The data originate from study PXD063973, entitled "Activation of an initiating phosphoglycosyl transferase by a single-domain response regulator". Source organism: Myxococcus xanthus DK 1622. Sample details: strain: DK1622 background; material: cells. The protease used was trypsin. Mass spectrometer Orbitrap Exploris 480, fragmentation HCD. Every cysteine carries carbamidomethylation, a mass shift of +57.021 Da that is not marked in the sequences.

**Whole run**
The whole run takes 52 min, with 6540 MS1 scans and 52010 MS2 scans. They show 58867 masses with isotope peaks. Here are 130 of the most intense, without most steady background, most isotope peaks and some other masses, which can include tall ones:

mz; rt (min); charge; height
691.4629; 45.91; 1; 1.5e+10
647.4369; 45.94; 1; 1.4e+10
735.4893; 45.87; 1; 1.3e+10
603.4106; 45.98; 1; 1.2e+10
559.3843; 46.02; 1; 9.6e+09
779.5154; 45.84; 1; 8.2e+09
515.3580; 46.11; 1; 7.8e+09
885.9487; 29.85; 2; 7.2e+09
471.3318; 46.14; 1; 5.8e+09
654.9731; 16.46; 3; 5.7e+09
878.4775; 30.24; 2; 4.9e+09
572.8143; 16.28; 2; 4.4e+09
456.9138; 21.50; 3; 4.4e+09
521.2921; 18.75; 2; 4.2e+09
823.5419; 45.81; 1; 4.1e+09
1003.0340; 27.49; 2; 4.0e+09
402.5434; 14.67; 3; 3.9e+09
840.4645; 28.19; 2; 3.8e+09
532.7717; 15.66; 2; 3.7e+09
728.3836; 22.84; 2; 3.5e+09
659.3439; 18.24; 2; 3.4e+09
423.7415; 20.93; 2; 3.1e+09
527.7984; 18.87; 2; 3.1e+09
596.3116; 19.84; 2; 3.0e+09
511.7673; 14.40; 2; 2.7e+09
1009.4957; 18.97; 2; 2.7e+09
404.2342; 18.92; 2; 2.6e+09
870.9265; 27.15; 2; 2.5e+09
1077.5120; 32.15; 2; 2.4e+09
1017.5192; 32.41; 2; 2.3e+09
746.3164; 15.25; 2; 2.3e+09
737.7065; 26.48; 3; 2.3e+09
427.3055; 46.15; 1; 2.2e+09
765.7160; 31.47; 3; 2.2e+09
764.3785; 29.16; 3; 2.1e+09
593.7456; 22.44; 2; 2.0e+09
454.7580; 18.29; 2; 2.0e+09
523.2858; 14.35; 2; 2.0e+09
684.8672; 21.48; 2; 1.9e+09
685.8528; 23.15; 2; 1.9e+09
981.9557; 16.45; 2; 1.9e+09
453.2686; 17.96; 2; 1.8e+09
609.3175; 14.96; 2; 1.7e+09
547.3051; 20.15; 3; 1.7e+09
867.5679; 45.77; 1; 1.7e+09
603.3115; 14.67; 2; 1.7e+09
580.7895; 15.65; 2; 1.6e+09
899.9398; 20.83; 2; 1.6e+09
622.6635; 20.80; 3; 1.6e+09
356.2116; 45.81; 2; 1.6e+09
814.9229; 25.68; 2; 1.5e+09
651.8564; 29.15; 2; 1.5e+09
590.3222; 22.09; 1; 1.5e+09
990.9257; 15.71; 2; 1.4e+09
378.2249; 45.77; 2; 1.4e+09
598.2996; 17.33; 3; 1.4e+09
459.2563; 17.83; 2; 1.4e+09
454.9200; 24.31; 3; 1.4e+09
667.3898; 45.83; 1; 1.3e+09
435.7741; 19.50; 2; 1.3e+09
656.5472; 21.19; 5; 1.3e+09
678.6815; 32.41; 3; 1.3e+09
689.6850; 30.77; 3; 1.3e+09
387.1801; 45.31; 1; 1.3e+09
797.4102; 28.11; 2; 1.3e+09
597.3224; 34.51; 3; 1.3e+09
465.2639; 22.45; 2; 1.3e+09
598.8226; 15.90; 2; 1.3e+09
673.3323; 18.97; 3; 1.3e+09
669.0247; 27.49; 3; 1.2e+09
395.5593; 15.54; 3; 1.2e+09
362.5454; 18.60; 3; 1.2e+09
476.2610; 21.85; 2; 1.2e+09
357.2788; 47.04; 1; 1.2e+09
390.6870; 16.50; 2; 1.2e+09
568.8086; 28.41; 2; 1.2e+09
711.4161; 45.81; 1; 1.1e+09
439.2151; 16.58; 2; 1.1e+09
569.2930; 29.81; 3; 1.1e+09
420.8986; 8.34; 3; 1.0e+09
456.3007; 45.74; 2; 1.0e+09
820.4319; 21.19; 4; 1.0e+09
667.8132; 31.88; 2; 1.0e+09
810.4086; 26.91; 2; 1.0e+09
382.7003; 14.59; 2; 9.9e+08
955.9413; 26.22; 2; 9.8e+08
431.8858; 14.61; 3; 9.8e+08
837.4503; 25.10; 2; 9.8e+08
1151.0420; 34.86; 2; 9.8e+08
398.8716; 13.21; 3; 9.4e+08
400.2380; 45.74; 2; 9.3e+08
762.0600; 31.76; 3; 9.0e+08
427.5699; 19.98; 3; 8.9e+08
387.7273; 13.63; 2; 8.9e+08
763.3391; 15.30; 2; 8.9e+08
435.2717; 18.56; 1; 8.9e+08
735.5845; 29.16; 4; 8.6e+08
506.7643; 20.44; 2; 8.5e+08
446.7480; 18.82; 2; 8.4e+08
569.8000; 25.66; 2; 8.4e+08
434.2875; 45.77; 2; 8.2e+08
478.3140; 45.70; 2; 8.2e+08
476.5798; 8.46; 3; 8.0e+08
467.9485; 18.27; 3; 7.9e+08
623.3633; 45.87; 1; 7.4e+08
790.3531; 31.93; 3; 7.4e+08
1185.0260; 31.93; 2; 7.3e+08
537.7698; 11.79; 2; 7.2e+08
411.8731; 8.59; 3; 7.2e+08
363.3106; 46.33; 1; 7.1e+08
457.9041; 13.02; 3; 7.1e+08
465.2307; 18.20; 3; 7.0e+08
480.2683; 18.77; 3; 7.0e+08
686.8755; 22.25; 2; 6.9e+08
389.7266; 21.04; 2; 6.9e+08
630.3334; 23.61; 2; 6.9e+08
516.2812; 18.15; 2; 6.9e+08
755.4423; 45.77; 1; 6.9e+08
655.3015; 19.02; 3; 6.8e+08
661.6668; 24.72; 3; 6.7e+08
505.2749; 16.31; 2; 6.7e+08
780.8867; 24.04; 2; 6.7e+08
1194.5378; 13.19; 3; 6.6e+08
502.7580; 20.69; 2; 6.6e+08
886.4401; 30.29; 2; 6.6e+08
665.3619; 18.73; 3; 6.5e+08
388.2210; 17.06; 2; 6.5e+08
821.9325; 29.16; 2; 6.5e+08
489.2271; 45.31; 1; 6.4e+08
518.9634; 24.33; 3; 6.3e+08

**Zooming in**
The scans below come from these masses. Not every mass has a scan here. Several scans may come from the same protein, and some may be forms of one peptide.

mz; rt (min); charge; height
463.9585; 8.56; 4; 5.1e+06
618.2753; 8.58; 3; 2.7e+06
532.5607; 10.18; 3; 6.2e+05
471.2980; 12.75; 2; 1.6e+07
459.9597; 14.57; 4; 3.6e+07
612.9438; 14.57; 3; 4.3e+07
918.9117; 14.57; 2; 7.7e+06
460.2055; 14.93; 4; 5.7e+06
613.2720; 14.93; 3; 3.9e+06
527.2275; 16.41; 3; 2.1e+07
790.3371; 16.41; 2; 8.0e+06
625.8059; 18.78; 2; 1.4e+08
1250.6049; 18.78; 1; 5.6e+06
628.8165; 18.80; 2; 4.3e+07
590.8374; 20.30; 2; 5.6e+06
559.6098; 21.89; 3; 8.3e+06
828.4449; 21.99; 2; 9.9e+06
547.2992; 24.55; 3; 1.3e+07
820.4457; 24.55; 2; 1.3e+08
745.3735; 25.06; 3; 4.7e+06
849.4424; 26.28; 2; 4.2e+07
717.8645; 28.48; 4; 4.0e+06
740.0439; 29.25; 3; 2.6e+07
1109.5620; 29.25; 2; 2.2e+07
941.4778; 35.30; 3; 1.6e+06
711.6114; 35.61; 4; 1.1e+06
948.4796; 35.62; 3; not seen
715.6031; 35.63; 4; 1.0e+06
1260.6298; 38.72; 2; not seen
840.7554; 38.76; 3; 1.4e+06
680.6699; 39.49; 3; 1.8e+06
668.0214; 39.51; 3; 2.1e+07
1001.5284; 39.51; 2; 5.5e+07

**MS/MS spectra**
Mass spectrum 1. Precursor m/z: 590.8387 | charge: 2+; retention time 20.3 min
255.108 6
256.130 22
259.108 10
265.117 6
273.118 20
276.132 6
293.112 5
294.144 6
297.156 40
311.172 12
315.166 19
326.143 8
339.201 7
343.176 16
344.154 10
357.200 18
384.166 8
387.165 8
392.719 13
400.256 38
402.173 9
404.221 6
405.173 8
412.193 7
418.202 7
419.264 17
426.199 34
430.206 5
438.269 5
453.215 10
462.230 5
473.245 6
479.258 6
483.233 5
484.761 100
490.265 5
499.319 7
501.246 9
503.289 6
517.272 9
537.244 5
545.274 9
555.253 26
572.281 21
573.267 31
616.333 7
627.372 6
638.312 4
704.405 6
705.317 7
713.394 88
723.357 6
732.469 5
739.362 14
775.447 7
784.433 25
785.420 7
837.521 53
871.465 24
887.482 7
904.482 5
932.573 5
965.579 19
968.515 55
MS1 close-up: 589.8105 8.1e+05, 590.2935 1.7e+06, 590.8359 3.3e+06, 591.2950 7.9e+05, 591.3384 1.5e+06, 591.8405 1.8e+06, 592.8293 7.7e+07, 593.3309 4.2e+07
What each peak is: 837.52: y8 | 400.26: y4 | 273.12: b3 | 965.58: y10 | 419.26: y8^2+ | 344.15: b4 | 326.14: b4-H2O | 499.32: y5 | 255.11: b3-H2O | 627.37: y6
Candidates: {"NTGAPIQVPVGK": 0.95}
Probably mixed in: LVPSAPVVGDAR, charge 2, m/z 590.84; its peaks: 418.20: y4 | 517.27: y5 | 713.39: y7 | 784.43: y8 | 871.47: y9 | 968.52: y10

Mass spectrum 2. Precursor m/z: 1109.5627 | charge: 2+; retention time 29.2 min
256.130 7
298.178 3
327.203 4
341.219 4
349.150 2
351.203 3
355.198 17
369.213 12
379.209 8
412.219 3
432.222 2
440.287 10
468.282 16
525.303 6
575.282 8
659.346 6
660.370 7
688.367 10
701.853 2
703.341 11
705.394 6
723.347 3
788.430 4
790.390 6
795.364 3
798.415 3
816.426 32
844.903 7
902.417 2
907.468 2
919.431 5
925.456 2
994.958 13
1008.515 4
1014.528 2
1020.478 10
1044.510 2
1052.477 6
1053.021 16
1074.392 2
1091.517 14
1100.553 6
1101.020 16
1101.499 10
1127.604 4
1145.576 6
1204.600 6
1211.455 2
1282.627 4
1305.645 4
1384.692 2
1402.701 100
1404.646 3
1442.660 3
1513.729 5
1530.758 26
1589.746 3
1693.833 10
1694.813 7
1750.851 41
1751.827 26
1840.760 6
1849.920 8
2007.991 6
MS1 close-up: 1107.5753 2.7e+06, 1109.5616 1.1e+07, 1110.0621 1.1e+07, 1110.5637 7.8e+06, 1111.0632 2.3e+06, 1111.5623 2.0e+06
What each peak is: 1402.70: y13 | 1750.85: y16 | 816.43: b8 | 1530.76: y14 | 355.20: internal-PSAV | 1053.02: y20^2+ | 468.28: b5 | 1091.52: y10 | 369.21: b4 | 1693.83: y15 | 1020.48: y9 | 688.37: b7 | 440.29: a5 | 575.28: internal-PSAVGY | 1849.92: y17 | 256.13: internal-PSA | 660.37: a7 | 2007.99: y19 | 790.39: y7 | 659.35: y6 | 1100.55: prec-H2O^2+ | 525.30: b6 | 1204.60: y11 | 1513.73: y14-NH3 | 919.43: y8 | 1305.65: y12 | 341.22: a4 | 788.43: a8 | 1127.60: b11 | 412.22: internal-PSAVG | 351.20: b4-H2O | 798.42: b8-H2O | 298.18: b3 | 1014.53: b10 | 349.15: internal-GYQ | 432.22: y3 | 925.46: y17^2+ | 701.85: y13^2+ | 1044.51: y20-NH3^2+ | 1384.69: y13-H2O
Candidates: {"IPSAVGYQPTLATEMGGLQER": 0.99}

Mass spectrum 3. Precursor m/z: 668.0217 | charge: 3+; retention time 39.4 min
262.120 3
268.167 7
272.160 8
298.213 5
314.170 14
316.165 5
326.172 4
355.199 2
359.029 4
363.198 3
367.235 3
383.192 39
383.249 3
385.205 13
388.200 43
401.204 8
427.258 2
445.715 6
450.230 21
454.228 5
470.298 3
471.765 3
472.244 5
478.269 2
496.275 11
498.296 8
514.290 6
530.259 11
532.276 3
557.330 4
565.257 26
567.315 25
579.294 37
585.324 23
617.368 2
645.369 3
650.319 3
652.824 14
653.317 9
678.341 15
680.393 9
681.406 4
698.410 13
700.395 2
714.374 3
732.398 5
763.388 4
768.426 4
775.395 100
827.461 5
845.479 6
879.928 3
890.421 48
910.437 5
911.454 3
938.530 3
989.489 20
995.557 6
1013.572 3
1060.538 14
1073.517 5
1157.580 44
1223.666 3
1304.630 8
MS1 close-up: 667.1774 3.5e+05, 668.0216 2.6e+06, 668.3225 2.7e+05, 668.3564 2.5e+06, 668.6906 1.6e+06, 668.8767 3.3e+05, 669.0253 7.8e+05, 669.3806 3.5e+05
What each peak is: 775.40: y7 | 890.42: y8 | 1157.58: y11 | 388.20: y7^2+ | 383.19: b4-H2O | 579.29: y11^2+ | 565.26: y5 | 567.32: b6-H2O | 585.32: b6 | 450.23: y4 | 989.49: y9 | 678.34: y6 | 314.17: internal-IAE | 652.82: y12^2+ | 1060.54: y10 | 698.41: b7 | 385.21: internal-AELA | 496.28: b5-H2O | 680.39: b7-H2O | 401.20: b4 | 272.16: b3 | 268.17: internal-PAV | 845.48: b8 | 514.29: b5 | 995.56: b10-H2O | 445.72: y8^2+ | 316.17: internal-FPA | 827.46: b8-H2O | 298.21: internal-LAI | 326.17: internal-DPL | 557.33: a6 | 1013.57: b10 | 363.20: y3 | 427.26: internal-IAEL
Candidates: {"SIAELAIFPAVDPLDSTSR": 0.99}

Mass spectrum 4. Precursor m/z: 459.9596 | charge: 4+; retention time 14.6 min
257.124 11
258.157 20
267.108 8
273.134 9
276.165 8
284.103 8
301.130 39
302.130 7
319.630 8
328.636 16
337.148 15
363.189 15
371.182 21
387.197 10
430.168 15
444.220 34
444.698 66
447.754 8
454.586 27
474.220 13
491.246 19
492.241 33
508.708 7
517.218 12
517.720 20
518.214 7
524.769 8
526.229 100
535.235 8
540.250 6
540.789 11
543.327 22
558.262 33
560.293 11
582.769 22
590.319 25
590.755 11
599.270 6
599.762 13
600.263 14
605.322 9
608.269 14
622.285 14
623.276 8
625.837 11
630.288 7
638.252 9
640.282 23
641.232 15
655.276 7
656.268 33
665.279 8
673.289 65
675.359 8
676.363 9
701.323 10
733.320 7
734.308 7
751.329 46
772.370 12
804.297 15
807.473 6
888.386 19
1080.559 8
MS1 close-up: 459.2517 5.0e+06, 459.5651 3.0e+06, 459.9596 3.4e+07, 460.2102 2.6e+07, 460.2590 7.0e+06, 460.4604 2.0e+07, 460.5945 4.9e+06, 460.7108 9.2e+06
What each peak is: 526.23: y8^2+ | 444.70: y7^2+ | 673.29: b6 | 751.33: y6 | 301.13: internal-YH | 444.22: b4 | 558.26: b5 | 656.27: b6-NH3 | 640.28: y10^2+ | 582.77: y9^2+ | 517.72: y8-NH3^2+ | 258.16: b2 | 888.39: y7 | 491.25: y4 | 328.64: b6-NH3^2+ | 363.19: y3 | 337.15: b6^2+ | 622.29: y5 | 600.26: b10-NH3^2+ 13C | 608.27: b10^2+ | 474.22: y4-NH3 | 599.76: b10-NH3^2+ | 517.22: y8-H2O^2+ | 387.20: b3 | 273.13: internal-YH-CO | 535.24: b9-NH3^2+ | 267.11: internal-HE | 665.28: b11-NH3^2+ | 734.31: y6-NH3 | 655.28: b6-H2O | 733.32: y6-H2O | 540.25: b5-H2O | 599.27: b10-H2O^2+
Candidates: {"TREGNDLYHEMQDTK": 0.99}
Probably mixed in: THVYEAAISETR, charge 3, m/z 459.57; its peaks: 276.17: y2 | 492.24: y4 | 605.32: y5 | 630.29: b5 | 676.36: y6 | 701.32: b6

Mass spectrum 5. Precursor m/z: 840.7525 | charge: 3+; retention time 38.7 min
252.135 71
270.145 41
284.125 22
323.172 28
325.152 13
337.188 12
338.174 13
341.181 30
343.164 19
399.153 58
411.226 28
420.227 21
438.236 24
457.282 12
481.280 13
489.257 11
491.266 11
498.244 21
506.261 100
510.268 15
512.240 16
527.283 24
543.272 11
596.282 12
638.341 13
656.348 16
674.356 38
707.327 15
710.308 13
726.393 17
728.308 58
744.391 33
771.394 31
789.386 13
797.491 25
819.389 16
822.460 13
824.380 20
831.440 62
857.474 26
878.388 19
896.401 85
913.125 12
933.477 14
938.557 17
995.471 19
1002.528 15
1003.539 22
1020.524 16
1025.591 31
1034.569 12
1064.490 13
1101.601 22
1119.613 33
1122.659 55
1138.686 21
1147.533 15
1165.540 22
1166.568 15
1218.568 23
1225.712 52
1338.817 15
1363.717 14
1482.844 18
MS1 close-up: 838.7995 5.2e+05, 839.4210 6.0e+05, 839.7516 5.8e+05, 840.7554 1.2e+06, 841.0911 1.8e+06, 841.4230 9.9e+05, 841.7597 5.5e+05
What each peak is: 506.26: y5 | 252.14: internal-PAT-H2O | 399.15: internal-PADD | 270.15: internal-PAT | 674.36: y7 | 1119.61: b11 | 744.39: b8 | 341.18: b4-H2O | 857.47: b9 | 438.24: internal-PAPAT | 527.28: b6-H2O | 284.13: internal-PAD | 1101.60: b11-H2O | 726.39: b8-H2O | 656.35: y7-H2O | 1020.52: b10 | 512.24: internal-PADDL | 1002.53: b10-H2O | 338.17: y3 | 789.39: y8 | 337.19: internal-PAPA
Candidates: {"GSITSVQAIYVPADDLTDPAPATAF": 0.90}

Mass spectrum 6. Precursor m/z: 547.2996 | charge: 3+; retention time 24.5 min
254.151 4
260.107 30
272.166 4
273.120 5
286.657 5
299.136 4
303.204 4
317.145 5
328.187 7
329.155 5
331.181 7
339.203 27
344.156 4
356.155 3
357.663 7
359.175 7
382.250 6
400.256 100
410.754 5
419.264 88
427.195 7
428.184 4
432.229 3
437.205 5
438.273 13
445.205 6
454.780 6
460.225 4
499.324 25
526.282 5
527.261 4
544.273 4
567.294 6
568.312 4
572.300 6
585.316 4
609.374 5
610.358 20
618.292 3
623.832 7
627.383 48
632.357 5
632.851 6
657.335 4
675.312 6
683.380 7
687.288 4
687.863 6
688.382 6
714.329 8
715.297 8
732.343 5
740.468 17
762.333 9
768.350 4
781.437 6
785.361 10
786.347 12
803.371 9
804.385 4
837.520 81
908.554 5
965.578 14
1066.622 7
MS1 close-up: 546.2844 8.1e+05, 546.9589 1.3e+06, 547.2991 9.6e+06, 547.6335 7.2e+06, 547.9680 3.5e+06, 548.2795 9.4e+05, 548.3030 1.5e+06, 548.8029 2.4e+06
Against scan 1, this peptide measures about 459.21 Da heavier. Shared peaks include that scan's y4, y5, y6, y8, y8^2+ and y10. Shifted by that mass: scan 1's b4 to 803.37 (b9 here).
What each peak is: 400.26: y4 | 419.26: y8^2+ | 837.52: y8 | 627.38: y6 | 260.11: b3 | 339.20: internal-PIQ | 499.32: y5 | 610.36: y6-NH3 | 740.47: y7 | 965.58: y10 | 438.27: internal-PIQV | 786.35: b9-NH3 | 785.36: b9-H2O | 803.37: b9 | 714.33: b8-H2O | 359.18: b4 | 331.18: a4 | 1066.62: y11 | 675.31: b7 | 454.78: y9^2+ | 632.85: y13-NH3^2+ | 632.36: y13-H2O^2+ | 908.55: y9 | 317.15: internal-TNT | 273.12: internal-NTG | 410.75: y8-NH3^2+ | 254.15: internal-PVG | 344.16: internal-NTGA | 299.14: internal-TNT-H2O | 303.20: y3 | 460.23: b5 | 432.23: a5
Candidates: {"GMAVTNTGAPIQVPVGK": 0.99}

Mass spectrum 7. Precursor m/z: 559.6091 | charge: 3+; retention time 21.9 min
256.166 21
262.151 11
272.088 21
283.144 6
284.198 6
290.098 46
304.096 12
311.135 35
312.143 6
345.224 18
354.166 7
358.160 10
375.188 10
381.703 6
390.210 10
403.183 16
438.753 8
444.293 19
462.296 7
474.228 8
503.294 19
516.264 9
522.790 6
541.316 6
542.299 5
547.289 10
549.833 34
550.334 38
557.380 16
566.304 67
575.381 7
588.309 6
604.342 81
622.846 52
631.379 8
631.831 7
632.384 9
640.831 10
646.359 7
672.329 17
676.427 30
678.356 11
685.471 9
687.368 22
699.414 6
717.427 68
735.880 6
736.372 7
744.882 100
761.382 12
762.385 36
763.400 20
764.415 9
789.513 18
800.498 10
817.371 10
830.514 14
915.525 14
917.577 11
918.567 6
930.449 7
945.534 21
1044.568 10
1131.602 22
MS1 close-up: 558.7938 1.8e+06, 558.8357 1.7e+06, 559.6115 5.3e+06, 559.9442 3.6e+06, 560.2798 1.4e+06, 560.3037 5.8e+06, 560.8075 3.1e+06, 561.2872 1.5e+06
What each peak is: 744.88: y13^2+ | 566.30: y10^2+ | 622.85: y11^2+ | 687.37: y12^2+ | 1131.60: y10 | 444.29: y4 | 345.22: y3 | 557.38: y5 | 915.53: y8 | 304.10: b3 | 678.36: y12-H2O^2+ | 1044.57: y9 | 800.50: y7 | 358.16: internal-DEL | 685.47: y6 | 736.37: y13-NH3^2+ | 735.88: y13-H2O^2+ | 522.79: y9^2+
Candidates: {"GMDELSEDDKLVVAR": 0.99}

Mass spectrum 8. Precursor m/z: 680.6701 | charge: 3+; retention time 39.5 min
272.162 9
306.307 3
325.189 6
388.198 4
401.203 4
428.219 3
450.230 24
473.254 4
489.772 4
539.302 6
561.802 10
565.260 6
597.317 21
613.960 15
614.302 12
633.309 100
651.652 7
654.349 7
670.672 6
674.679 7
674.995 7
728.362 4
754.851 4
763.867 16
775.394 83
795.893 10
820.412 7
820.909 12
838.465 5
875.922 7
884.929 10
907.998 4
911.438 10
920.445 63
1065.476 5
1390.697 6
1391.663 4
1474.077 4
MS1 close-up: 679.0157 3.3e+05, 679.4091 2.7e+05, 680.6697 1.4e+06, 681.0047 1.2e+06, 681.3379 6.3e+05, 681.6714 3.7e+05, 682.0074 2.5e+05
What each peak is: 775.39: y7 | 920.45: y17^2+ | 450.23: y4 | 763.87: y14^2+ | 820.91: y15^2+ 13C | 884.93: y16^2+ | 911.44: y17-H2O^2+ | 272.16: b3 | 820.41: y15^2+ | 875.92: y16-H2O^2+ | 675.00: prec-NH3^3+ | 674.68: prec-H2O^3+ | 565.26: y5 | 388.20: y7^2+ | 754.85: y14-H2O^2+ | 401.20: b4
Candidates: {"SIAELAIFPAVDPLDSTSR plus a calcium ion in place of two protons (+37.947 Da), site not determined": 0.40}

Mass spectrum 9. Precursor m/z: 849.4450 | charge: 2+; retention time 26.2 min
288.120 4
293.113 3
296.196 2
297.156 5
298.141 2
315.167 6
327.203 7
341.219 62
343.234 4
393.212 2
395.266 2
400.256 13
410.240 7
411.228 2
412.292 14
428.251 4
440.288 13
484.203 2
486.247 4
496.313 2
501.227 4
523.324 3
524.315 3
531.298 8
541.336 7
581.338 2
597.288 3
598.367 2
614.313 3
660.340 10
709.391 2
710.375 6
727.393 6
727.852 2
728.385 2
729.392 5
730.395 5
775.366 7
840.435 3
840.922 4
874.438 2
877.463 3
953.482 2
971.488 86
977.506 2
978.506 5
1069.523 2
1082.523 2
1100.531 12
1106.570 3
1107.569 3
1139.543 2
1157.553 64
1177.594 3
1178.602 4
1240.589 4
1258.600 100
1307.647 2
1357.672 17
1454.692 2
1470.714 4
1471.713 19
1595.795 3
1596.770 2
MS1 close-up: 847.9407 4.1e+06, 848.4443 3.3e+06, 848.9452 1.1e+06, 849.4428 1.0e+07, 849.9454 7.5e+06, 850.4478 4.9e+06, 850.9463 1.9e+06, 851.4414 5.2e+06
What each peak is: 1258.60: y12 | 971.49: y9 | 1157.55: y11 | 341.22: b3 | 1471.71: y14 | 1357.67: y13 | 412.29: a4 | 400.26: y4 | 440.29: b4 | 1100.53: y10 | 660.34: y6 | 531.30: y5 | 327.20: internal-LNV | 775.37: y7 | 541.34: b5 | 727.39: b7 | 710.38: b7-NH3 | 315.17: internal-NVT | 297.16: internal-NVT-H2O | 288.12: internal-TGE | 1240.59: y12-H2O | 486.25: y9^2+ | 428.25: internal-LNVT | 343.23: y3 | 523.32: b5-H2O | 840.44: prec-H2O^2+ | 1082.52: y10-H2O | 1454.69: y14-NH3 | 874.44: y8 | 727.85: y14-NH3^2+ | 1139.54: y11-H2O | 953.48: y9-H2O | 709.39: b7-H2O
Candidates: {"ILNVTGEPVDEMGPVK": 0.99}

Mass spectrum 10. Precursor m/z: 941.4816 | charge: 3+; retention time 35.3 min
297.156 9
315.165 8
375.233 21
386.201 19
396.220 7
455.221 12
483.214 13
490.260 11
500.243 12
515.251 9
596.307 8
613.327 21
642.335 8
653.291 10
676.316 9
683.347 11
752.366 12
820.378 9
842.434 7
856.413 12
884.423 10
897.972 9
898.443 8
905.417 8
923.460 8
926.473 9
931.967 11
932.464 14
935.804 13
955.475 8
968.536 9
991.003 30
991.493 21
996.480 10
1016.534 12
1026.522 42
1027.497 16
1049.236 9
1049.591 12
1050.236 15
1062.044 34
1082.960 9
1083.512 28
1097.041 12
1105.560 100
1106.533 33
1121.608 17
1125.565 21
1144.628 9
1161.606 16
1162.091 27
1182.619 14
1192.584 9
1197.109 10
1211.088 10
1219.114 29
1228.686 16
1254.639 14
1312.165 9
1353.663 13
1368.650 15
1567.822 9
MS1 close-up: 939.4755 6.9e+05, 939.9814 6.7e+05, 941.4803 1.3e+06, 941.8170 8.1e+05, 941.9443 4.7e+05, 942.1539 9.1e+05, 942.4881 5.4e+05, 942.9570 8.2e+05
What each peak is: 1105.56: y21^2+ | 1026.52: y19^2+ | 1062.04: y20^2+ | 991.00: y18^2+ | 1219.11: y23^2+ | 1162.09: y22^2+ | 1125.57: y10 | 613.33: b6 | 375.23: y3 | 386.20: b4 | 1254.64: y24^2+ | 483.21: b5-NH3 | 935.80: prec-NH3^3+ | 1353.66: y12 | 455.22: y8-NH3^2+ | 500.24: b5 | 1097.04: y21-NH3^2+ | 490.26: y4 | 683.35: b7-NH3 | 926.47: y8 | 297.16: b3-H2O | 676.32: y6 | 1567.82: y14 | 897.97: y16^2+ | 315.17: b3 | 596.31: b6-NH3 | 955.48: y17^2+ | 842.43: b9
Candidates: {"VTNANLSAAADNLTLEVAQHLGEN[+0.9840]TVR": 0.98}

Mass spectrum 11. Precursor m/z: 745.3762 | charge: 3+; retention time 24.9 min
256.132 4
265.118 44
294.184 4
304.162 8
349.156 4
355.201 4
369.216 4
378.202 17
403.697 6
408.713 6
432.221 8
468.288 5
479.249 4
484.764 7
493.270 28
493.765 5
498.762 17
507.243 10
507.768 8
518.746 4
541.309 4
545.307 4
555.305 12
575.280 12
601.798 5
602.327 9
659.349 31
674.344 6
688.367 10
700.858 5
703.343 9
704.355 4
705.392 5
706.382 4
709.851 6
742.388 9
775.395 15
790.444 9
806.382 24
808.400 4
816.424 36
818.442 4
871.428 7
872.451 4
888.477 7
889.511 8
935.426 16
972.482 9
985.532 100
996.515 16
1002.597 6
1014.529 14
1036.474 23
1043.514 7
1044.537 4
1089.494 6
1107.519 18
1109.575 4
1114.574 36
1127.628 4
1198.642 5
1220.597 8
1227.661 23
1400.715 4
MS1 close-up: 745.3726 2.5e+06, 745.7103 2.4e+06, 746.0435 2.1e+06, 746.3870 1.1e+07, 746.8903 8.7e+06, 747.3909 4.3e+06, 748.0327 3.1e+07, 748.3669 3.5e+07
Against scan 2, the neutral mass is about 16.00 Da heavier. Recurring here: that scan's b4, b5, b7, b8, b10, b11, y3 and y6. Moved by the same mass: that scan's y7 to 806.38, y8 to 935.43, y9 to 1036.47, y10 to 1107.52, y11 to 1220.60.
What each peak is: 816.42: b8 | 659.35: y6 | 806.38: y7 | 1036.47: y9 | 1107.52: y10 | 996.52: b10-H2O | 935.43: y8 | 1014.53: b10 | 575.28: internal-PSAVGY | 688.37: b7 | 972.48: y9-CH4SO | 742.39: y7-CH4SO | 602.33: y5 | 304.16: y2 | 432.22: y3 | 1220.60: y11 | 1043.51: y10-CH4SO | 871.43: y8-CH4SO | 709.85: y13^2+ | 1089.49: y10-H2O | 403.70: y7^2+ | 601.80: y11-H2O^2+ | 468.29: b5 | 1198.64: b12 | 700.86: y13-H2O^2+ | 355.20: internal-PSAV | 518.75: y9^2+ | 1127.63: b11 | 256.13: internal-PSA | 369.22: b4 | 545.31: y4
Candidates: {"IPSAVGYQPTLATEM[+15.9949]GGLQER": 0.99}

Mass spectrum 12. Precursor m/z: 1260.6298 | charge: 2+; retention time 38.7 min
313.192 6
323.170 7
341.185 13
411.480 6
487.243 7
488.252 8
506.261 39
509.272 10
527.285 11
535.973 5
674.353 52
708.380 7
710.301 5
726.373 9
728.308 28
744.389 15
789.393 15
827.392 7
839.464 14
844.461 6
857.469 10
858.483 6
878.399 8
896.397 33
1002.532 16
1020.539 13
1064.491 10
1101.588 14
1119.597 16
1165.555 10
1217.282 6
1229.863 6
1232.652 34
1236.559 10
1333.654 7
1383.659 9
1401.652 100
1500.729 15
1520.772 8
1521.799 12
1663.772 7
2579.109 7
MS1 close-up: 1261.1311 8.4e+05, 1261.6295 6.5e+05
The same neutral mass as scan 5, in a different charge state and at about the same time. The peaks in common include that scan's b8, b9, b10, b11, y5, y7 and y8.
What each peak is: 1401.65: y14 | 674.35: y7 | 506.26: y5 | 1119.60: b11 | 1002.53: b10-H2O | 789.39: y8 | 744.39: b8 | 1500.73: y15 | 839.46: b9-H2O | 1101.59: b11-H2O | 341.19: b4-H2O | 1020.54: b10 | 527.29: b6-H2O | 857.47: b9 | 509.27: internal-PAPATA | 1383.66: y14-H2O | 726.37: b8-H2O | 488.25: y5-H2O | 1663.77: y16
Candidates: {"GSITSVQAIYVPADDLTDPAPATAF": 0.90}

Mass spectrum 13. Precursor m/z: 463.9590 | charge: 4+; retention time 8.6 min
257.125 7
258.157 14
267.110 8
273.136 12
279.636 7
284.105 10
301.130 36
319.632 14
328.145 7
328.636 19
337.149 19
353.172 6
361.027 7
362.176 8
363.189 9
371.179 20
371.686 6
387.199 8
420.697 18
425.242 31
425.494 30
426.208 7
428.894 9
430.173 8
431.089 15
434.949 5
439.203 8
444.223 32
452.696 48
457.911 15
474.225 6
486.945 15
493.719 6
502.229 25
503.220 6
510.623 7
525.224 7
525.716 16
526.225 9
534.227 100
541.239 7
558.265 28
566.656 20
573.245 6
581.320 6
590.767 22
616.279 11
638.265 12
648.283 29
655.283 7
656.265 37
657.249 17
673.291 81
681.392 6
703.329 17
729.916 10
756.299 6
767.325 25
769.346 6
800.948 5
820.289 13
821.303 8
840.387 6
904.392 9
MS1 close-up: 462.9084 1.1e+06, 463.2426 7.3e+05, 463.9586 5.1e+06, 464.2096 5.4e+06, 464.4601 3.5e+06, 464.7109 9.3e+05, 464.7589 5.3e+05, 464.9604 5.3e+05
Against scan 4, this peptide measures about 16.00 Da heavier. Recurring here: that scan's b2, b3, b4, b5, b6, b6^2+ and y3. Shifted by that mass, divided by the ion's charge: that scan's y6 to 767.33, y7 to 904.39, y7^2+ to 452.70, y8^2+ to 534.23, y9^2+ to 590.77.
What each peak is: 534.23: y8^2+ | 673.29: b6 | 452.70: y7^2+ | 656.27: b6-NH3 | 301.13: internal-YH | 444.22: b4 | 648.28: y10^2+ | 558.27: b5 | 502.23: y8-CH4SO^2+ | 767.33: y6 | 590.77: y9^2+ | 337.15: b6^2+ | 328.64: b6-NH3^2+ | 420.70: y7-CH4SO^2+ | 703.33: y6-CH4SO | 525.72: y8-NH3^2+ | 258.16: b2 | 273.14: internal-YH-CO | 363.19: y3 | 904.39: y7 | 430.17: internal-YHE | 267.11: internal-HE | 387.20: b3 | 541.24: b5-NH3 | 426.21: b4-H2O | 655.28: b6-H2O | 525.22: y8-H2O^2+ | 279.64: b5^2+ | 328.15: b6-H2O^2+ | 769.35: b7-NH3 | 474.23: y4-NH3 | 840.39: y7-CH4SO
Candidates: {"TREGNDLYHEM[+15.9949]QDTK": 0.99}

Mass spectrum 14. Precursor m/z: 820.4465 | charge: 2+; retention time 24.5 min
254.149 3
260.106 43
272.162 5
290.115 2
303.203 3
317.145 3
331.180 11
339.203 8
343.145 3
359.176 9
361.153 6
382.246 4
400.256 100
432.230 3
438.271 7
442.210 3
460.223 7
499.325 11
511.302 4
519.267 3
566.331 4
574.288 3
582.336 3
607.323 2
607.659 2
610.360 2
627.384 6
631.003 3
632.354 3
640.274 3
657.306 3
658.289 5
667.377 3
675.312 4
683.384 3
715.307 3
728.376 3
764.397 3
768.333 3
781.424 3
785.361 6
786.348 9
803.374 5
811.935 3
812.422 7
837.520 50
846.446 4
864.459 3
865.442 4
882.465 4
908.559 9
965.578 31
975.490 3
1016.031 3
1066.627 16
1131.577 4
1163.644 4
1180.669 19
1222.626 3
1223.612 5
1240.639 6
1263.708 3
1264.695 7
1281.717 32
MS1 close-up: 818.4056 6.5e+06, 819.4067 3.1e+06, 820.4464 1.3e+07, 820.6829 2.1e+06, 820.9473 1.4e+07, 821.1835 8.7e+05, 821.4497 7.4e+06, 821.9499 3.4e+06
Same neutral mass as scan 6, at another charge and at about the same time. Recurring here: scan 6's y3, y4, y5, y6, y8, y9, y10 and y11.
What each peak is: 400.26: y4 | 837.52: y8 | 260.11: b3 | 1281.72: y13 | 965.58: y10 | 1180.67: y12 | 1066.63: y11 | 499.33: y5 | 331.18: a4 | 359.18: b4 | 786.35: b9-NH3 | 908.56: y9 | 339.20: internal-PIQ | 438.27: internal-PIQV | 460.22: b5 | 1264.70: y13-NH3 | 627.38: y6 | 785.36: b9-H2O | 1240.64: b13 | 1223.61: b13-NH3 | 803.37: b9 | 658.29: b7-NH3 | 272.16: internal-AVT | 1163.64: y12-NH3 | 382.25: y4-H2O | 675.31: b7 | 657.31: b7-H2O | 303.20: y3 | 811.94: prec-NH3^2+ | 317.15: internal-TNT | 1263.71: y13-H2O | 1222.63: b13-H2O | 254.15: internal-PVG | 632.35: y13-H2O^2+ | 442.21: b5-H2O | 715.31: b8-NH3 | 432.23: a5 | 610.36: y6-NH3
Candidates: {"GMAVTNTGAPIQVPVGK": 0.99}
Probably mixed in: RGQGPETTIVHHAAPAPVAASVGVEYTAPAAPR, charge 4, m/z 820.43; its peaks: 511.30: y5 | 582.34: y6 | 683.38: y7 | 846.45: y8 | 975.49: y9 | 1131.58: y11

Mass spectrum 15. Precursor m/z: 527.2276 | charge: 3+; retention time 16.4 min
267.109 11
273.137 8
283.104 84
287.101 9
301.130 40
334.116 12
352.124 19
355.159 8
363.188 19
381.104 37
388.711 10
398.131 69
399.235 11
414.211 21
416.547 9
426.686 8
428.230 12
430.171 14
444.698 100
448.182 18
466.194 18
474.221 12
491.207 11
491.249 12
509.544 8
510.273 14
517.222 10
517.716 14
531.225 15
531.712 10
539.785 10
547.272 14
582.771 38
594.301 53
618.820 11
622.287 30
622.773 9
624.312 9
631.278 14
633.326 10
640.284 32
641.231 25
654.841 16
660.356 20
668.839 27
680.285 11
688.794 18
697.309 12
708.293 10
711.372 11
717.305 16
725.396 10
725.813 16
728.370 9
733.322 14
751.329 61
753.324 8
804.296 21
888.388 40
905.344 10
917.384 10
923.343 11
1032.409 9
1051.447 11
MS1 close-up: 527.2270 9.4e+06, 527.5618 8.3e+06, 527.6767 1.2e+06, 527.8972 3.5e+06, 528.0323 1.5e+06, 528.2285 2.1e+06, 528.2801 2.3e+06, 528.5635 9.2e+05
Compared with scan 4, the neutral mass is about 257.15 Da lighter. Shared peaks include that scan's y3, y4, y5, y6, y7, y7^2+, y9^2+ and y10^2+.
What each peak is: 444.70: y7^2+ | 283.10: b3-H2O | 398.13: b4-H2O | 751.33: y6 | 888.39: y7 | 301.13: internal-YH | 582.77: y9^2+ | 640.28: y10^2+ | 622.29: y5 | 414.21: internal-LYH | 363.19: y3 | 688.79: y11-NH3^2+ | 725.81: y12^2+ | 717.31: y12-NH3^2+ | 430.17: internal-YHE | 631.28: y10-H2O^2+ | 517.72: y8-NH3^2+ | 733.32: y6-H2O | 697.31: y11^2+ | 474.22: y4-NH3 | 491.25: y4 | 267.11: internal-HE | 1051.45: y8 | 517.22: y8-H2O^2+ | 287.10: internal-GND | 273.14: internal-YH-CO
Candidates: {"EGNDLYHEMQDTK": 0.99}

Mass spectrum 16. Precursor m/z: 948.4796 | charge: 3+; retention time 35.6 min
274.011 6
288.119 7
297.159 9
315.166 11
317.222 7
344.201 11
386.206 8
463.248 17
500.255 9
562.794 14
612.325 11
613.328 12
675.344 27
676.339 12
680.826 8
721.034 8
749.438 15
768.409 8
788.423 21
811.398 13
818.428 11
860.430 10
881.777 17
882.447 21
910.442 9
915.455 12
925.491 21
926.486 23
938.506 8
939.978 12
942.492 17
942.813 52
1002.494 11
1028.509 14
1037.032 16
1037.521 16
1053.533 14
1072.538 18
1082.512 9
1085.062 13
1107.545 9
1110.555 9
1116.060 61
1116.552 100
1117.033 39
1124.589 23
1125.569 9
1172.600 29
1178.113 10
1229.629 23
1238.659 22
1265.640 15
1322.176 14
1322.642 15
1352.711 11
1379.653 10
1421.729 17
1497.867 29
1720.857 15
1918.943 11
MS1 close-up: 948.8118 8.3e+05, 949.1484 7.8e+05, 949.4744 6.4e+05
Against scan 10, this peptide measures about 20.99 Da heavier. Shared peaks include that scan's b3, b4, b5 and b6. Shifted by that mass, divided by the ion's charge: that scan's y19^2+ to 1037.03, y20^2+ to 1072.54, y21^2+ to 1116.06, y22^2+ to 1172.60, y23^2+ to 1229.63.
What each peak is: 1116.06: y21^2+ | 942.81: prec-NH3^3+ | 1172.60: y22^2+ | 675.34: y6 | 1229.63: y23^2+ | 1124.59: y10 | 788.42: y7 | 925.49: y8 | 1072.54: y20^2+ | 942.49: prec-H2O^3+ | 463.25: y8^2+ | 881.78: y25^3+ | 1037.03: y19^2+ | 1322.18: y25^2+ | 1053.53: y9 | 562.79: y10^2+ | 1028.51: b20^2+ | 1085.06: b21^2+ | 613.33: b6 | 915.46: y26^3+ | 612.33: y11^2+ | 1918.94: b19 | 1352.71: y12 | 315.17: b3 | 1107.55: y10-NH3 | 297.16: b3-H2O | 500.26: b5 | 386.21: b4
Candidates: {"VTNANLSAAADNLTLEVAQHLGENTVR with a sodium ion in place of a proton (+21.982 Da); the site is not settled": 0.90}

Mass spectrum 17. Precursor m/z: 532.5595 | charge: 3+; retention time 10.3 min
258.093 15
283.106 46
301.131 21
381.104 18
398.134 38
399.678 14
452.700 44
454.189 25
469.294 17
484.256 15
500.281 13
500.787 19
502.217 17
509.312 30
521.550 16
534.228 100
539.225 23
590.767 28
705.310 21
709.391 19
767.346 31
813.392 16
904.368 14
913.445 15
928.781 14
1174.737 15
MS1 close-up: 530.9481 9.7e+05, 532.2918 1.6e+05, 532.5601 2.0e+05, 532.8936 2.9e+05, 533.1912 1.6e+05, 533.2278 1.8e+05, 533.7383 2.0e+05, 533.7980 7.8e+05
Compared with scan 15, the neutral mass is about 16.00 Da heavier. Shifted by that mass, divided by the ion's charge: that scan's y7 to 904.37, y7^2+ to 452.70, y9^2+ to 590.77, y11^2+ to 705.31.
What each peak is: 534.23: y8^2+ | 283.11: b3-H2O | 452.70: y7^2+ | 398.13: b4-H2O | 590.77: y9^2+ | 705.31: y11^2+ | 301.13: internal-YH | 904.37: y7
Candidates: {"EGNDLYHEM[+15.9949]QDTK": 0.90}

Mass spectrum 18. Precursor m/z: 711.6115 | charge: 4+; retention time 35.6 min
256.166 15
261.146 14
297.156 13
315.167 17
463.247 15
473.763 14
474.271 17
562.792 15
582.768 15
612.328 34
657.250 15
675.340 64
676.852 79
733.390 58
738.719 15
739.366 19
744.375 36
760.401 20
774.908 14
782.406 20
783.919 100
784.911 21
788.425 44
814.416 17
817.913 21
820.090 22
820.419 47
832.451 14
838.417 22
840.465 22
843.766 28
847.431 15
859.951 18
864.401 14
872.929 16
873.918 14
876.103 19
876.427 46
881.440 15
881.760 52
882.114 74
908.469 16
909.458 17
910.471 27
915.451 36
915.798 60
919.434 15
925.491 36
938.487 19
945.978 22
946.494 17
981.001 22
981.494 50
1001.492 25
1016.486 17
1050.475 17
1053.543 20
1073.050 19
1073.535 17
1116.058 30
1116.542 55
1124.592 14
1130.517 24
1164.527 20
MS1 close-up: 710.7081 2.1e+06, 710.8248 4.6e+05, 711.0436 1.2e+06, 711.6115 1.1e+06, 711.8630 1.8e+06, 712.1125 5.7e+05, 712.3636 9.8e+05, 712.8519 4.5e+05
Same neutral mass as scan 16, at another charge and at about the same time. Recurring here: that scan's y8^2+, y9, y10, y10^2+, y11^2+, y21^2+, y25^3+ and y26^3+.
What each peak is: 783.92: y14^2+ | 676.85: y12^2+ | 675.34: y6 | 733.39: y13^2+ | 881.76: y25^3+ | 820.42: y23^3+ 13C | 788.43: y7 | 915.45: y26^3+ | 925.49: y8 | 744.38: y21^3+ | 612.33: y11^2+ | 1116.06: y21^2+ | 843.77: y24^3+ | 1001.49: y18^2+ | 820.09: y23^3+ | 840.47: y15^2+ | 1164.53: b12 | 1053.54: y9 | 1050.48: b11 | 315.17: b3 | 908.47: y8-NH3 | 562.79: y10^2+ | 463.25: y8^2+ | 1124.59: y10 | 774.91: y14-H2O^2+ | 297.16: b3-H2O
Candidates: {"VTNANLSAAADNLTLEVAQHLGENTVR, carrying a sodium ion in place of a proton (+21.982 Da) at an undetermined site": 0.90}

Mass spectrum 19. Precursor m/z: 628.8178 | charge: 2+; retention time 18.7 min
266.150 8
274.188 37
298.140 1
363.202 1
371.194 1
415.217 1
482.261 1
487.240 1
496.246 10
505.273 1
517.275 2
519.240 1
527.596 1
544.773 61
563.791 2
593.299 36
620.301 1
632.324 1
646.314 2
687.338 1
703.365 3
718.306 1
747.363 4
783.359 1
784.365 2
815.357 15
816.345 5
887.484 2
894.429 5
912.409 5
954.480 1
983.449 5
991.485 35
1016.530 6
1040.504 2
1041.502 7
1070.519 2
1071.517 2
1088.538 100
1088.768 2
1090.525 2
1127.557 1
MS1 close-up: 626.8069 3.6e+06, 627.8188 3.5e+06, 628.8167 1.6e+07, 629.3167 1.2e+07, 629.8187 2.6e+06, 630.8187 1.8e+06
What each peak is: 1088.54: y9 | 544.77: y9^2+ | 274.19: y2 | 593.30: y10^2+ | 991.49: y8 | 496.25: y8^2+ | 266.15: b3 | 894.43: y7 | 983.45: b9 | 747.36: y6 | 1071.52: y9-NH3 | 517.28: y4 | 1070.52: y9-H2O | 646.31: y5 | 620.30: prec-NH3^2+ | 718.31: internal-PFTEQD | 487.24: y8-H2O^2+ | 363.20: b4
Candidates: {"APPPFTEQDVR": 0.99}

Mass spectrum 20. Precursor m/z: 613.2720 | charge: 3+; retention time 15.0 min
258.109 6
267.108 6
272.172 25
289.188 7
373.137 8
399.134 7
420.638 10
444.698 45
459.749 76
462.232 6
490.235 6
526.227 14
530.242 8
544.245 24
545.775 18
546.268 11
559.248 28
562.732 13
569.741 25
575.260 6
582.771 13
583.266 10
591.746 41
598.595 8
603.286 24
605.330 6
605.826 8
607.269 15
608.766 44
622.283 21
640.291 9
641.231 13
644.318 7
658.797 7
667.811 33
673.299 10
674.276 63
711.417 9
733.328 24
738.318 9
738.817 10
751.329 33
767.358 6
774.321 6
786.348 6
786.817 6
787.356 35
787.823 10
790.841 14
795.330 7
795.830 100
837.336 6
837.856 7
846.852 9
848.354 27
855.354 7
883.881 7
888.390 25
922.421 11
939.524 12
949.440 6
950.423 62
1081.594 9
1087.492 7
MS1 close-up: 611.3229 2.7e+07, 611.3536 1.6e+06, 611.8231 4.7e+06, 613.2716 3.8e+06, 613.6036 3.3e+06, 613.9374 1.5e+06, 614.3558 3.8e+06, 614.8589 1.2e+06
Against scan 4, this peptide measures about 0.98 Da heavier. Recurring here: that scan's y5, y6, y7, y7^2+, y8^2+, y9^2+ and y10^2+. Shifted by that mass, divided by the ion's charge: that scan's b5 to 559.25, b6 to 674.28, b10^2+ to 608.77.
What each peak is: 795.83: b13^2+ | 674.28: b6 | 950.42: b8 | 444.70: y7^2+ | 608.77: b10^2+ | 787.36: b7 | 751.33: y6 | 559.25: b5 | 888.39: y7 | 544.25: b9^2+ | 733.33: y6-H2O | 622.28: y5 | 607.27: prec-H2O^3+ | 790.84: y13^2+ | 526.23: y8^2+ | 582.77: y9^2+ | 738.82: b12^2+ 13C | 738.32: b12^2+ | 640.29: y10^2+ | 1087.49: b9 | 267.11: internal-HE | 786.82: b13-H2O^2+
Candidates: {"TREGN[+0.9840]DLYHEMQDTK": 0.95}

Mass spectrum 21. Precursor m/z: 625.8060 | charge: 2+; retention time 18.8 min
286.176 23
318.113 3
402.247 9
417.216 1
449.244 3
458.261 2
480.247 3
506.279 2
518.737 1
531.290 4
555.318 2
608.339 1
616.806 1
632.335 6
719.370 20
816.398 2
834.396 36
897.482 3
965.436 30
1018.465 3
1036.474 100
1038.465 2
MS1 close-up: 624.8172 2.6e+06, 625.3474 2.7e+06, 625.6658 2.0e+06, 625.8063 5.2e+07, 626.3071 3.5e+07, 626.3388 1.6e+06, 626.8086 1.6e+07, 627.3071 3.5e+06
What each peak is: 1036.47: y10 | 834.40: y8 | 965.44: y9 | 286.18: b3 | 719.37: y7 | 402.25: y4 | 632.34: y6 | 531.29: y5 | 318.11: internal-AMD | 1018.47: y10-H2O | 518.74: y10^2+ | 616.81: prec-H2O^2+ | 417.22: b4
Candidates: {"TIAMDSTEGLGR": 0.99}

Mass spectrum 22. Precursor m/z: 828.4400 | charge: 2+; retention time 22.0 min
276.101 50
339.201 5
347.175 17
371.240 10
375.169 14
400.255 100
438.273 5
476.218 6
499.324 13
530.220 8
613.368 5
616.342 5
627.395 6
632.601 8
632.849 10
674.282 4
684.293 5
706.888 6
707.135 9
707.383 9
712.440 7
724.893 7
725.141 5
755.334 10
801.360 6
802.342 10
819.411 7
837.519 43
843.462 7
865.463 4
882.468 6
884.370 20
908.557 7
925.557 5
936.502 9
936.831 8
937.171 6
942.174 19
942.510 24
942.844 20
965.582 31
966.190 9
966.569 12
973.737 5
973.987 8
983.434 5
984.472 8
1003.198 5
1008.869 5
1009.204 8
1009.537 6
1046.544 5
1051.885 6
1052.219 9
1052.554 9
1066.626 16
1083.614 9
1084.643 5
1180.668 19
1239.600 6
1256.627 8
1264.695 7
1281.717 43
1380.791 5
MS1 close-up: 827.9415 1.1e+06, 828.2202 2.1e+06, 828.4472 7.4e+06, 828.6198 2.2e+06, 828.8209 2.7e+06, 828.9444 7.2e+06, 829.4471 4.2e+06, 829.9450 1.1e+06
Compared with scan 14, this peptide measures about 15.99 Da heavier. Shared peaks include that scan's y4, y5, y8, y9, y10, y11, y12 and y13. Shifted by that mass: scan 14's b3 to 276.10, b4 to 375.17, b5 to 476.22, b13 to 1256.63.
What each peak is: 400.26: y4 | 276.10: b3 | 837.52: y8 | 1281.72: y13 | 965.58: y10 | 1180.67: y12 | 347.18: a4 | 1066.63: y11 | 375.17: b4 | 499.32: y5 | 802.34: b9-NH3 | 632.85: y13-NH3^2+ | 1256.63: b13 | 908.56: y9 | 1264.70: y13-NH3 | 476.22: b5 | 1239.60: b13-NH3 | 801.36: b9-H2O | 339.20: internal-PIQ | 1380.79: y14 | 438.27: internal-PIQV | 674.28: b7-NH3
Candidates: {"GM[+15.9949]AVTNTGAPIQVPVGK": 0.99}

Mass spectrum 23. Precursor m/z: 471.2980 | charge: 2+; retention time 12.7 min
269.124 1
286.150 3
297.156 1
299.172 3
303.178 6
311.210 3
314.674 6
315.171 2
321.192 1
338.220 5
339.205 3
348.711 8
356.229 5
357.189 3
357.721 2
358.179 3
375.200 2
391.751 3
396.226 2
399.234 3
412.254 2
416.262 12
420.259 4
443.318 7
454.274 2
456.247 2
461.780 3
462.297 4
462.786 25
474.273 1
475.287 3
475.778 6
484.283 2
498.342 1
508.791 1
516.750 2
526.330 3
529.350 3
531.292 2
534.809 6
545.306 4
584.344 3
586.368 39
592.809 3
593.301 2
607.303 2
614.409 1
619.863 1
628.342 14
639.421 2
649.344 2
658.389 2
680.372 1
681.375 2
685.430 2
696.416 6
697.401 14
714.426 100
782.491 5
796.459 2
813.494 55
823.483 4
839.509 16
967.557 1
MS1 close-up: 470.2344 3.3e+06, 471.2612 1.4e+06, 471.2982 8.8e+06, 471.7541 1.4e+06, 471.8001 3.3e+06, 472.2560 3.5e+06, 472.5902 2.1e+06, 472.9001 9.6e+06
What each peak is: 714.43: y6 | 813.49: y7 | 586.37: y5 | 462.79: prec-NH3^2+ | 697.40: y6-NH3 | 416.26: y3 | 303.18: y2 | 338.22: b3-H2O | 356.23: b3 | 462.30: prec-H2O^2+ | 399.23: y3-NH3 | 529.35: y4 | 526.33: b5 | 339.21: b3-NH3 | 286.15: y2-NH3 | 299.17: internal-QGI | 311.21: b6-H2O^2+ | 357.72: y6^2+ | 639.42: b6 | 412.25: internal-QGIL | 396.23: b4-NH3 | 498.34: a5
Candidates: {"KVQGILQR": 0.99}

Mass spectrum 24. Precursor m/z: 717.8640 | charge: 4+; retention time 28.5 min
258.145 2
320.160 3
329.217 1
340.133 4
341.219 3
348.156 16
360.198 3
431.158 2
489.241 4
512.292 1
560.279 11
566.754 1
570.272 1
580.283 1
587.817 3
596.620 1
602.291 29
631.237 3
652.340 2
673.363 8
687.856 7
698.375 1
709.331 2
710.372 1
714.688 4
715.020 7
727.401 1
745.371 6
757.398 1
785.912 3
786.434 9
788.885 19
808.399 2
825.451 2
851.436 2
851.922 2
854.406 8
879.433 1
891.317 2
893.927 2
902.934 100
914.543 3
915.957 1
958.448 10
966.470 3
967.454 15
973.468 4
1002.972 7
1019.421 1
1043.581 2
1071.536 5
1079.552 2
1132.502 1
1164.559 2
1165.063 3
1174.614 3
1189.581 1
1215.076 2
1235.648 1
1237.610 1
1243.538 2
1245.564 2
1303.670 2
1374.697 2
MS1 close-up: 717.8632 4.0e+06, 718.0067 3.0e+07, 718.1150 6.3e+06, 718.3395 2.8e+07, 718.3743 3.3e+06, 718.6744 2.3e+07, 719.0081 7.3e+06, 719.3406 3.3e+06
Against scan 9, the neutral mass is about 1170.55 Da heavier. Shared peaks include that scan's b3 and b7. Moved by the same mass, divided by the ion's charge: that scan's y9^2+ to 1071.54 (y18^2+ here).
What each peak is: 715.02: y18^3+ 13C | 1071.54: y18^2+ | 714.69: y18^3+ | 973.47: y16^2+ | 785.91: y13^2+ | 341.22: b3 | 1165.06: y20^2+ 13C | 1215.08: y21^2+ | 851.44: y14^2+ | 1164.56: y20^2+ | 512.29: y4 | 727.40: b7 | 698.38: y5 | 915.96: y15^2+ | 757.40: y12^2+ | 710.37: b7-NH3 | 1189.58: y9
Candidates: {"ILNVTGEPVDEMGPVKAQEYWSIHR": 0.90}
Probably mixed in: FAEPMSDAEMEKLLAEQGR, charge 3, m/z 718.00; its peaks: 348.16: b3 | 360.20: y3 | 489.24: y4 | 560.28: y5 | 673.36: y6 | 914.54: y8 | 1043.58: y9 | 1303.67: y11

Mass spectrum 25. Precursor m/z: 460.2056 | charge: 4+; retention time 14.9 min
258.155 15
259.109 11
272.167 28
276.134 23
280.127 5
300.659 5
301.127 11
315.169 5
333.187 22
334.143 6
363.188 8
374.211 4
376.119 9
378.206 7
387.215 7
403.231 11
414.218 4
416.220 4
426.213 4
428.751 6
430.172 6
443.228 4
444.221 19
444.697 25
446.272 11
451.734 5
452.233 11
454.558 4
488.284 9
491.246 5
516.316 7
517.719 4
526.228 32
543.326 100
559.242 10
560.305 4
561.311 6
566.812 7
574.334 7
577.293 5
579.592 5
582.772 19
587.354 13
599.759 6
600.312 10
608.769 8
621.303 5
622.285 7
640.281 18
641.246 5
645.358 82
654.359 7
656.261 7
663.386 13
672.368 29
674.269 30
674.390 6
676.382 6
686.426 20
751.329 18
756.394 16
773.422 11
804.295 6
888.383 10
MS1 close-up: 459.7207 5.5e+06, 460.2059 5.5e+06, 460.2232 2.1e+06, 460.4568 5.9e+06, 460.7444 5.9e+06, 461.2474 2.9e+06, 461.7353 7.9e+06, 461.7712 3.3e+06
The same neutral mass as scan 20, at another charge and at about the same time. The peaks in common include that scan's b10^2+, y5, y6, y7, y7^2+, y8^2+, y9^2+ and y10^2+.
What each peak is: 526.23: y8^2+ | 674.27: b6 | 444.70: y7^2+ | 444.22: b4 | 582.77: y9^2+ | 640.28: y10^2+ | 751.33: y6 | 258.16: b2 | 559.24: b5 | 888.38: y7 | 363.19: y3 | 608.77: b10^2+ | 656.26: b6-H2O | 622.29: y5 | 430.17: internal-YHE | 599.76: b10-H2O^2+ | 491.25: y4 | 579.59: y14^3+ | 280.13: b5^2+ | 426.21: b4-H2O | 517.72: y8-NH3^2+
Candidates: {"TREGN[+0.9840]DLYHEMQDTK": 0.98}

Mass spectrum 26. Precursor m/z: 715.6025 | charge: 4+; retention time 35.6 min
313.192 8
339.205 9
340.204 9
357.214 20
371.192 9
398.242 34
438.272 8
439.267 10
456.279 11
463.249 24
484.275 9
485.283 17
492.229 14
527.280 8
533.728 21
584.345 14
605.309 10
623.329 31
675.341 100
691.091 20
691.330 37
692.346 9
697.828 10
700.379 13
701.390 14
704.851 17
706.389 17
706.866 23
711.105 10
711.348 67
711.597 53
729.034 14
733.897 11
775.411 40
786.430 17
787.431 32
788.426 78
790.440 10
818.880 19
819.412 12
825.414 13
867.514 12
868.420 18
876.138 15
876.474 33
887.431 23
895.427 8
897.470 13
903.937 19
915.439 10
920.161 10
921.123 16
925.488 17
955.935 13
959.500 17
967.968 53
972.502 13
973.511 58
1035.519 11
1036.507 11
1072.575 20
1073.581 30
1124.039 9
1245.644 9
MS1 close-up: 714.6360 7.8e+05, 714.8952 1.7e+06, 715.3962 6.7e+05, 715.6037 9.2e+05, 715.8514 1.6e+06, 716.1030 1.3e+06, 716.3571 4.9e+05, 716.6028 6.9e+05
What each peak is: 675.34: y6 | 788.43: y7 | 711.35: prec-NH3^4+ | 711.60: prec-NH3^4+ 13C | 775.41: y14-NH3^2+ | 463.25: y8^2+ | 925.49: y8 | 897.47: y16^2+ | 825.41: y23^3+ | 1036.51: b20^2+ | 1035.52: y9-H2O | 711.11: prec-H2O^4+ | 1124.04: y21^2+ | 527.28: y9^2+
Candidates: {"VTNANLSAAADNLTLEVAQHLGENTVR plus a calcium ion in place of two protons (+37.947 Da), site not determined": 0.40}

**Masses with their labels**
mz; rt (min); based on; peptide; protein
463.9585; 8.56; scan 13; TREGNDLYHEM[+15.9949]QDTK; atpD
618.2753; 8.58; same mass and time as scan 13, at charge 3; TREGNDLYHEM[+15.9949]QDTK; atpD
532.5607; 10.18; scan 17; EGNDLYHEM[+15.9949]QDTK; atpD
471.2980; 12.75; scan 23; KVQGILQR; atpD
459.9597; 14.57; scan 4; TREGNDLYHEMQDTK; atpD
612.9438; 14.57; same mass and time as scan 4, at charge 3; TREGNDLYHEMQDTK; atpD
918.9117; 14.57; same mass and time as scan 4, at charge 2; TREGNDLYHEMQDTK; atpD
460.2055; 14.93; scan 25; TREGN[+0.9840]DLYHEMQDTK; atpD
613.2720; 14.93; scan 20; TREGN[+0.9840]DLYHEMQDTK; atpD
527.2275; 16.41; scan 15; EGNDLYHEMQDTK; atpD
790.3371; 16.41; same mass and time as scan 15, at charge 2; EGNDLYHEMQDTK; atpD
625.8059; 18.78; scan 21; TIAMDSTEGLGR; atpD
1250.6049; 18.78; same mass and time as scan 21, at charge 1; TIAMDSTEGLGR; atpD
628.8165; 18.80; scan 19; APPPFTEQDVR; atpD
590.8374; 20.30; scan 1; NTGAPIQVPVGK; atpD
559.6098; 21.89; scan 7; GMDELSEDDKLVVAR; atpD
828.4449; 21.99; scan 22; GM[+15.9949]AVTNTGAPIQVPVGK; atpD
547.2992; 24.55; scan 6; GMAVTNTGAPIQVPVGK; atpD
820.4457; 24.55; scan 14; GMAVTNTGAPIQVPVGK; atpD
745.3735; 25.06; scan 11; IPSAVGYQPTLATEM[+15.9949]GGLQER; atpD
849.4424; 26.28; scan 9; ILNVTGEPVDEMGPVK; atpD
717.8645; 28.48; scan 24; ILNVTGEPVDEMGPVKAQEYWSIHR; atpD
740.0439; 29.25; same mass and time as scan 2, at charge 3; IPSAVGYQPTLATEMGGLQER; atpD
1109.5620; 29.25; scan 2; IPSAVGYQPTLATEMGGLQER; atpD
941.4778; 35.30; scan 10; VTNANLSAAADNLTLEVAQHLGEN[+0.9840]TVR; atpD
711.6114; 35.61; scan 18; VTNANLSAAADNLTLEVAQHLGENTVR, carrying a sodium ion in place of a proton (+21.982 Da) at an undetermined site; atpD
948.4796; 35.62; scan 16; VTNANLSAAADNLTLEVAQHLGENTVR with a sodium ion in place of a proton (+21.982 Da); the site is not settled; atpD
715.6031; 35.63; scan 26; VTNANLSAAADNLTLEVAQHLGENTVR, carrying a calcium ion in place of two protons (+37.947 Da) at an undetermined site (only a guess); atpD, if the peptide is right
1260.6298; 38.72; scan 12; GSITSVQAIYVPADDLTDPAPATAF; atpD
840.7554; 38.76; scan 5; GSITSVQAIYVPADDLTDPAPATAF; atpD
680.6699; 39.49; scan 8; SIAELAIFPAVDPLDSTSR with a calcium ion in place of two protons (+37.947 Da) (unlocalised) (only a guess); atpD, if the peptide is right
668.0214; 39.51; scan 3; SIAELAIFPAVDPLDSTSR; atpD
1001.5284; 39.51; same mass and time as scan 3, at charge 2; SIAELAIFPAVDPLDSTSR; atpD

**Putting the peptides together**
- Scans 1, 2, 3, 4, 5, 6, 7, 9, 10, 11, 12, 13, 14, 15, 16, 17, 18, 19, 20, 21, 22, 23, 24 and 25: 14 peptides of ATP synthase subunit beta (atpD, Q1CX36). These scans cover residues 37-92, 98-133, 194-208, 280-300, 307-331, 343-361, 378-385 and 397-411 of its 481 residues. Scans 8 and 26 may belong here too.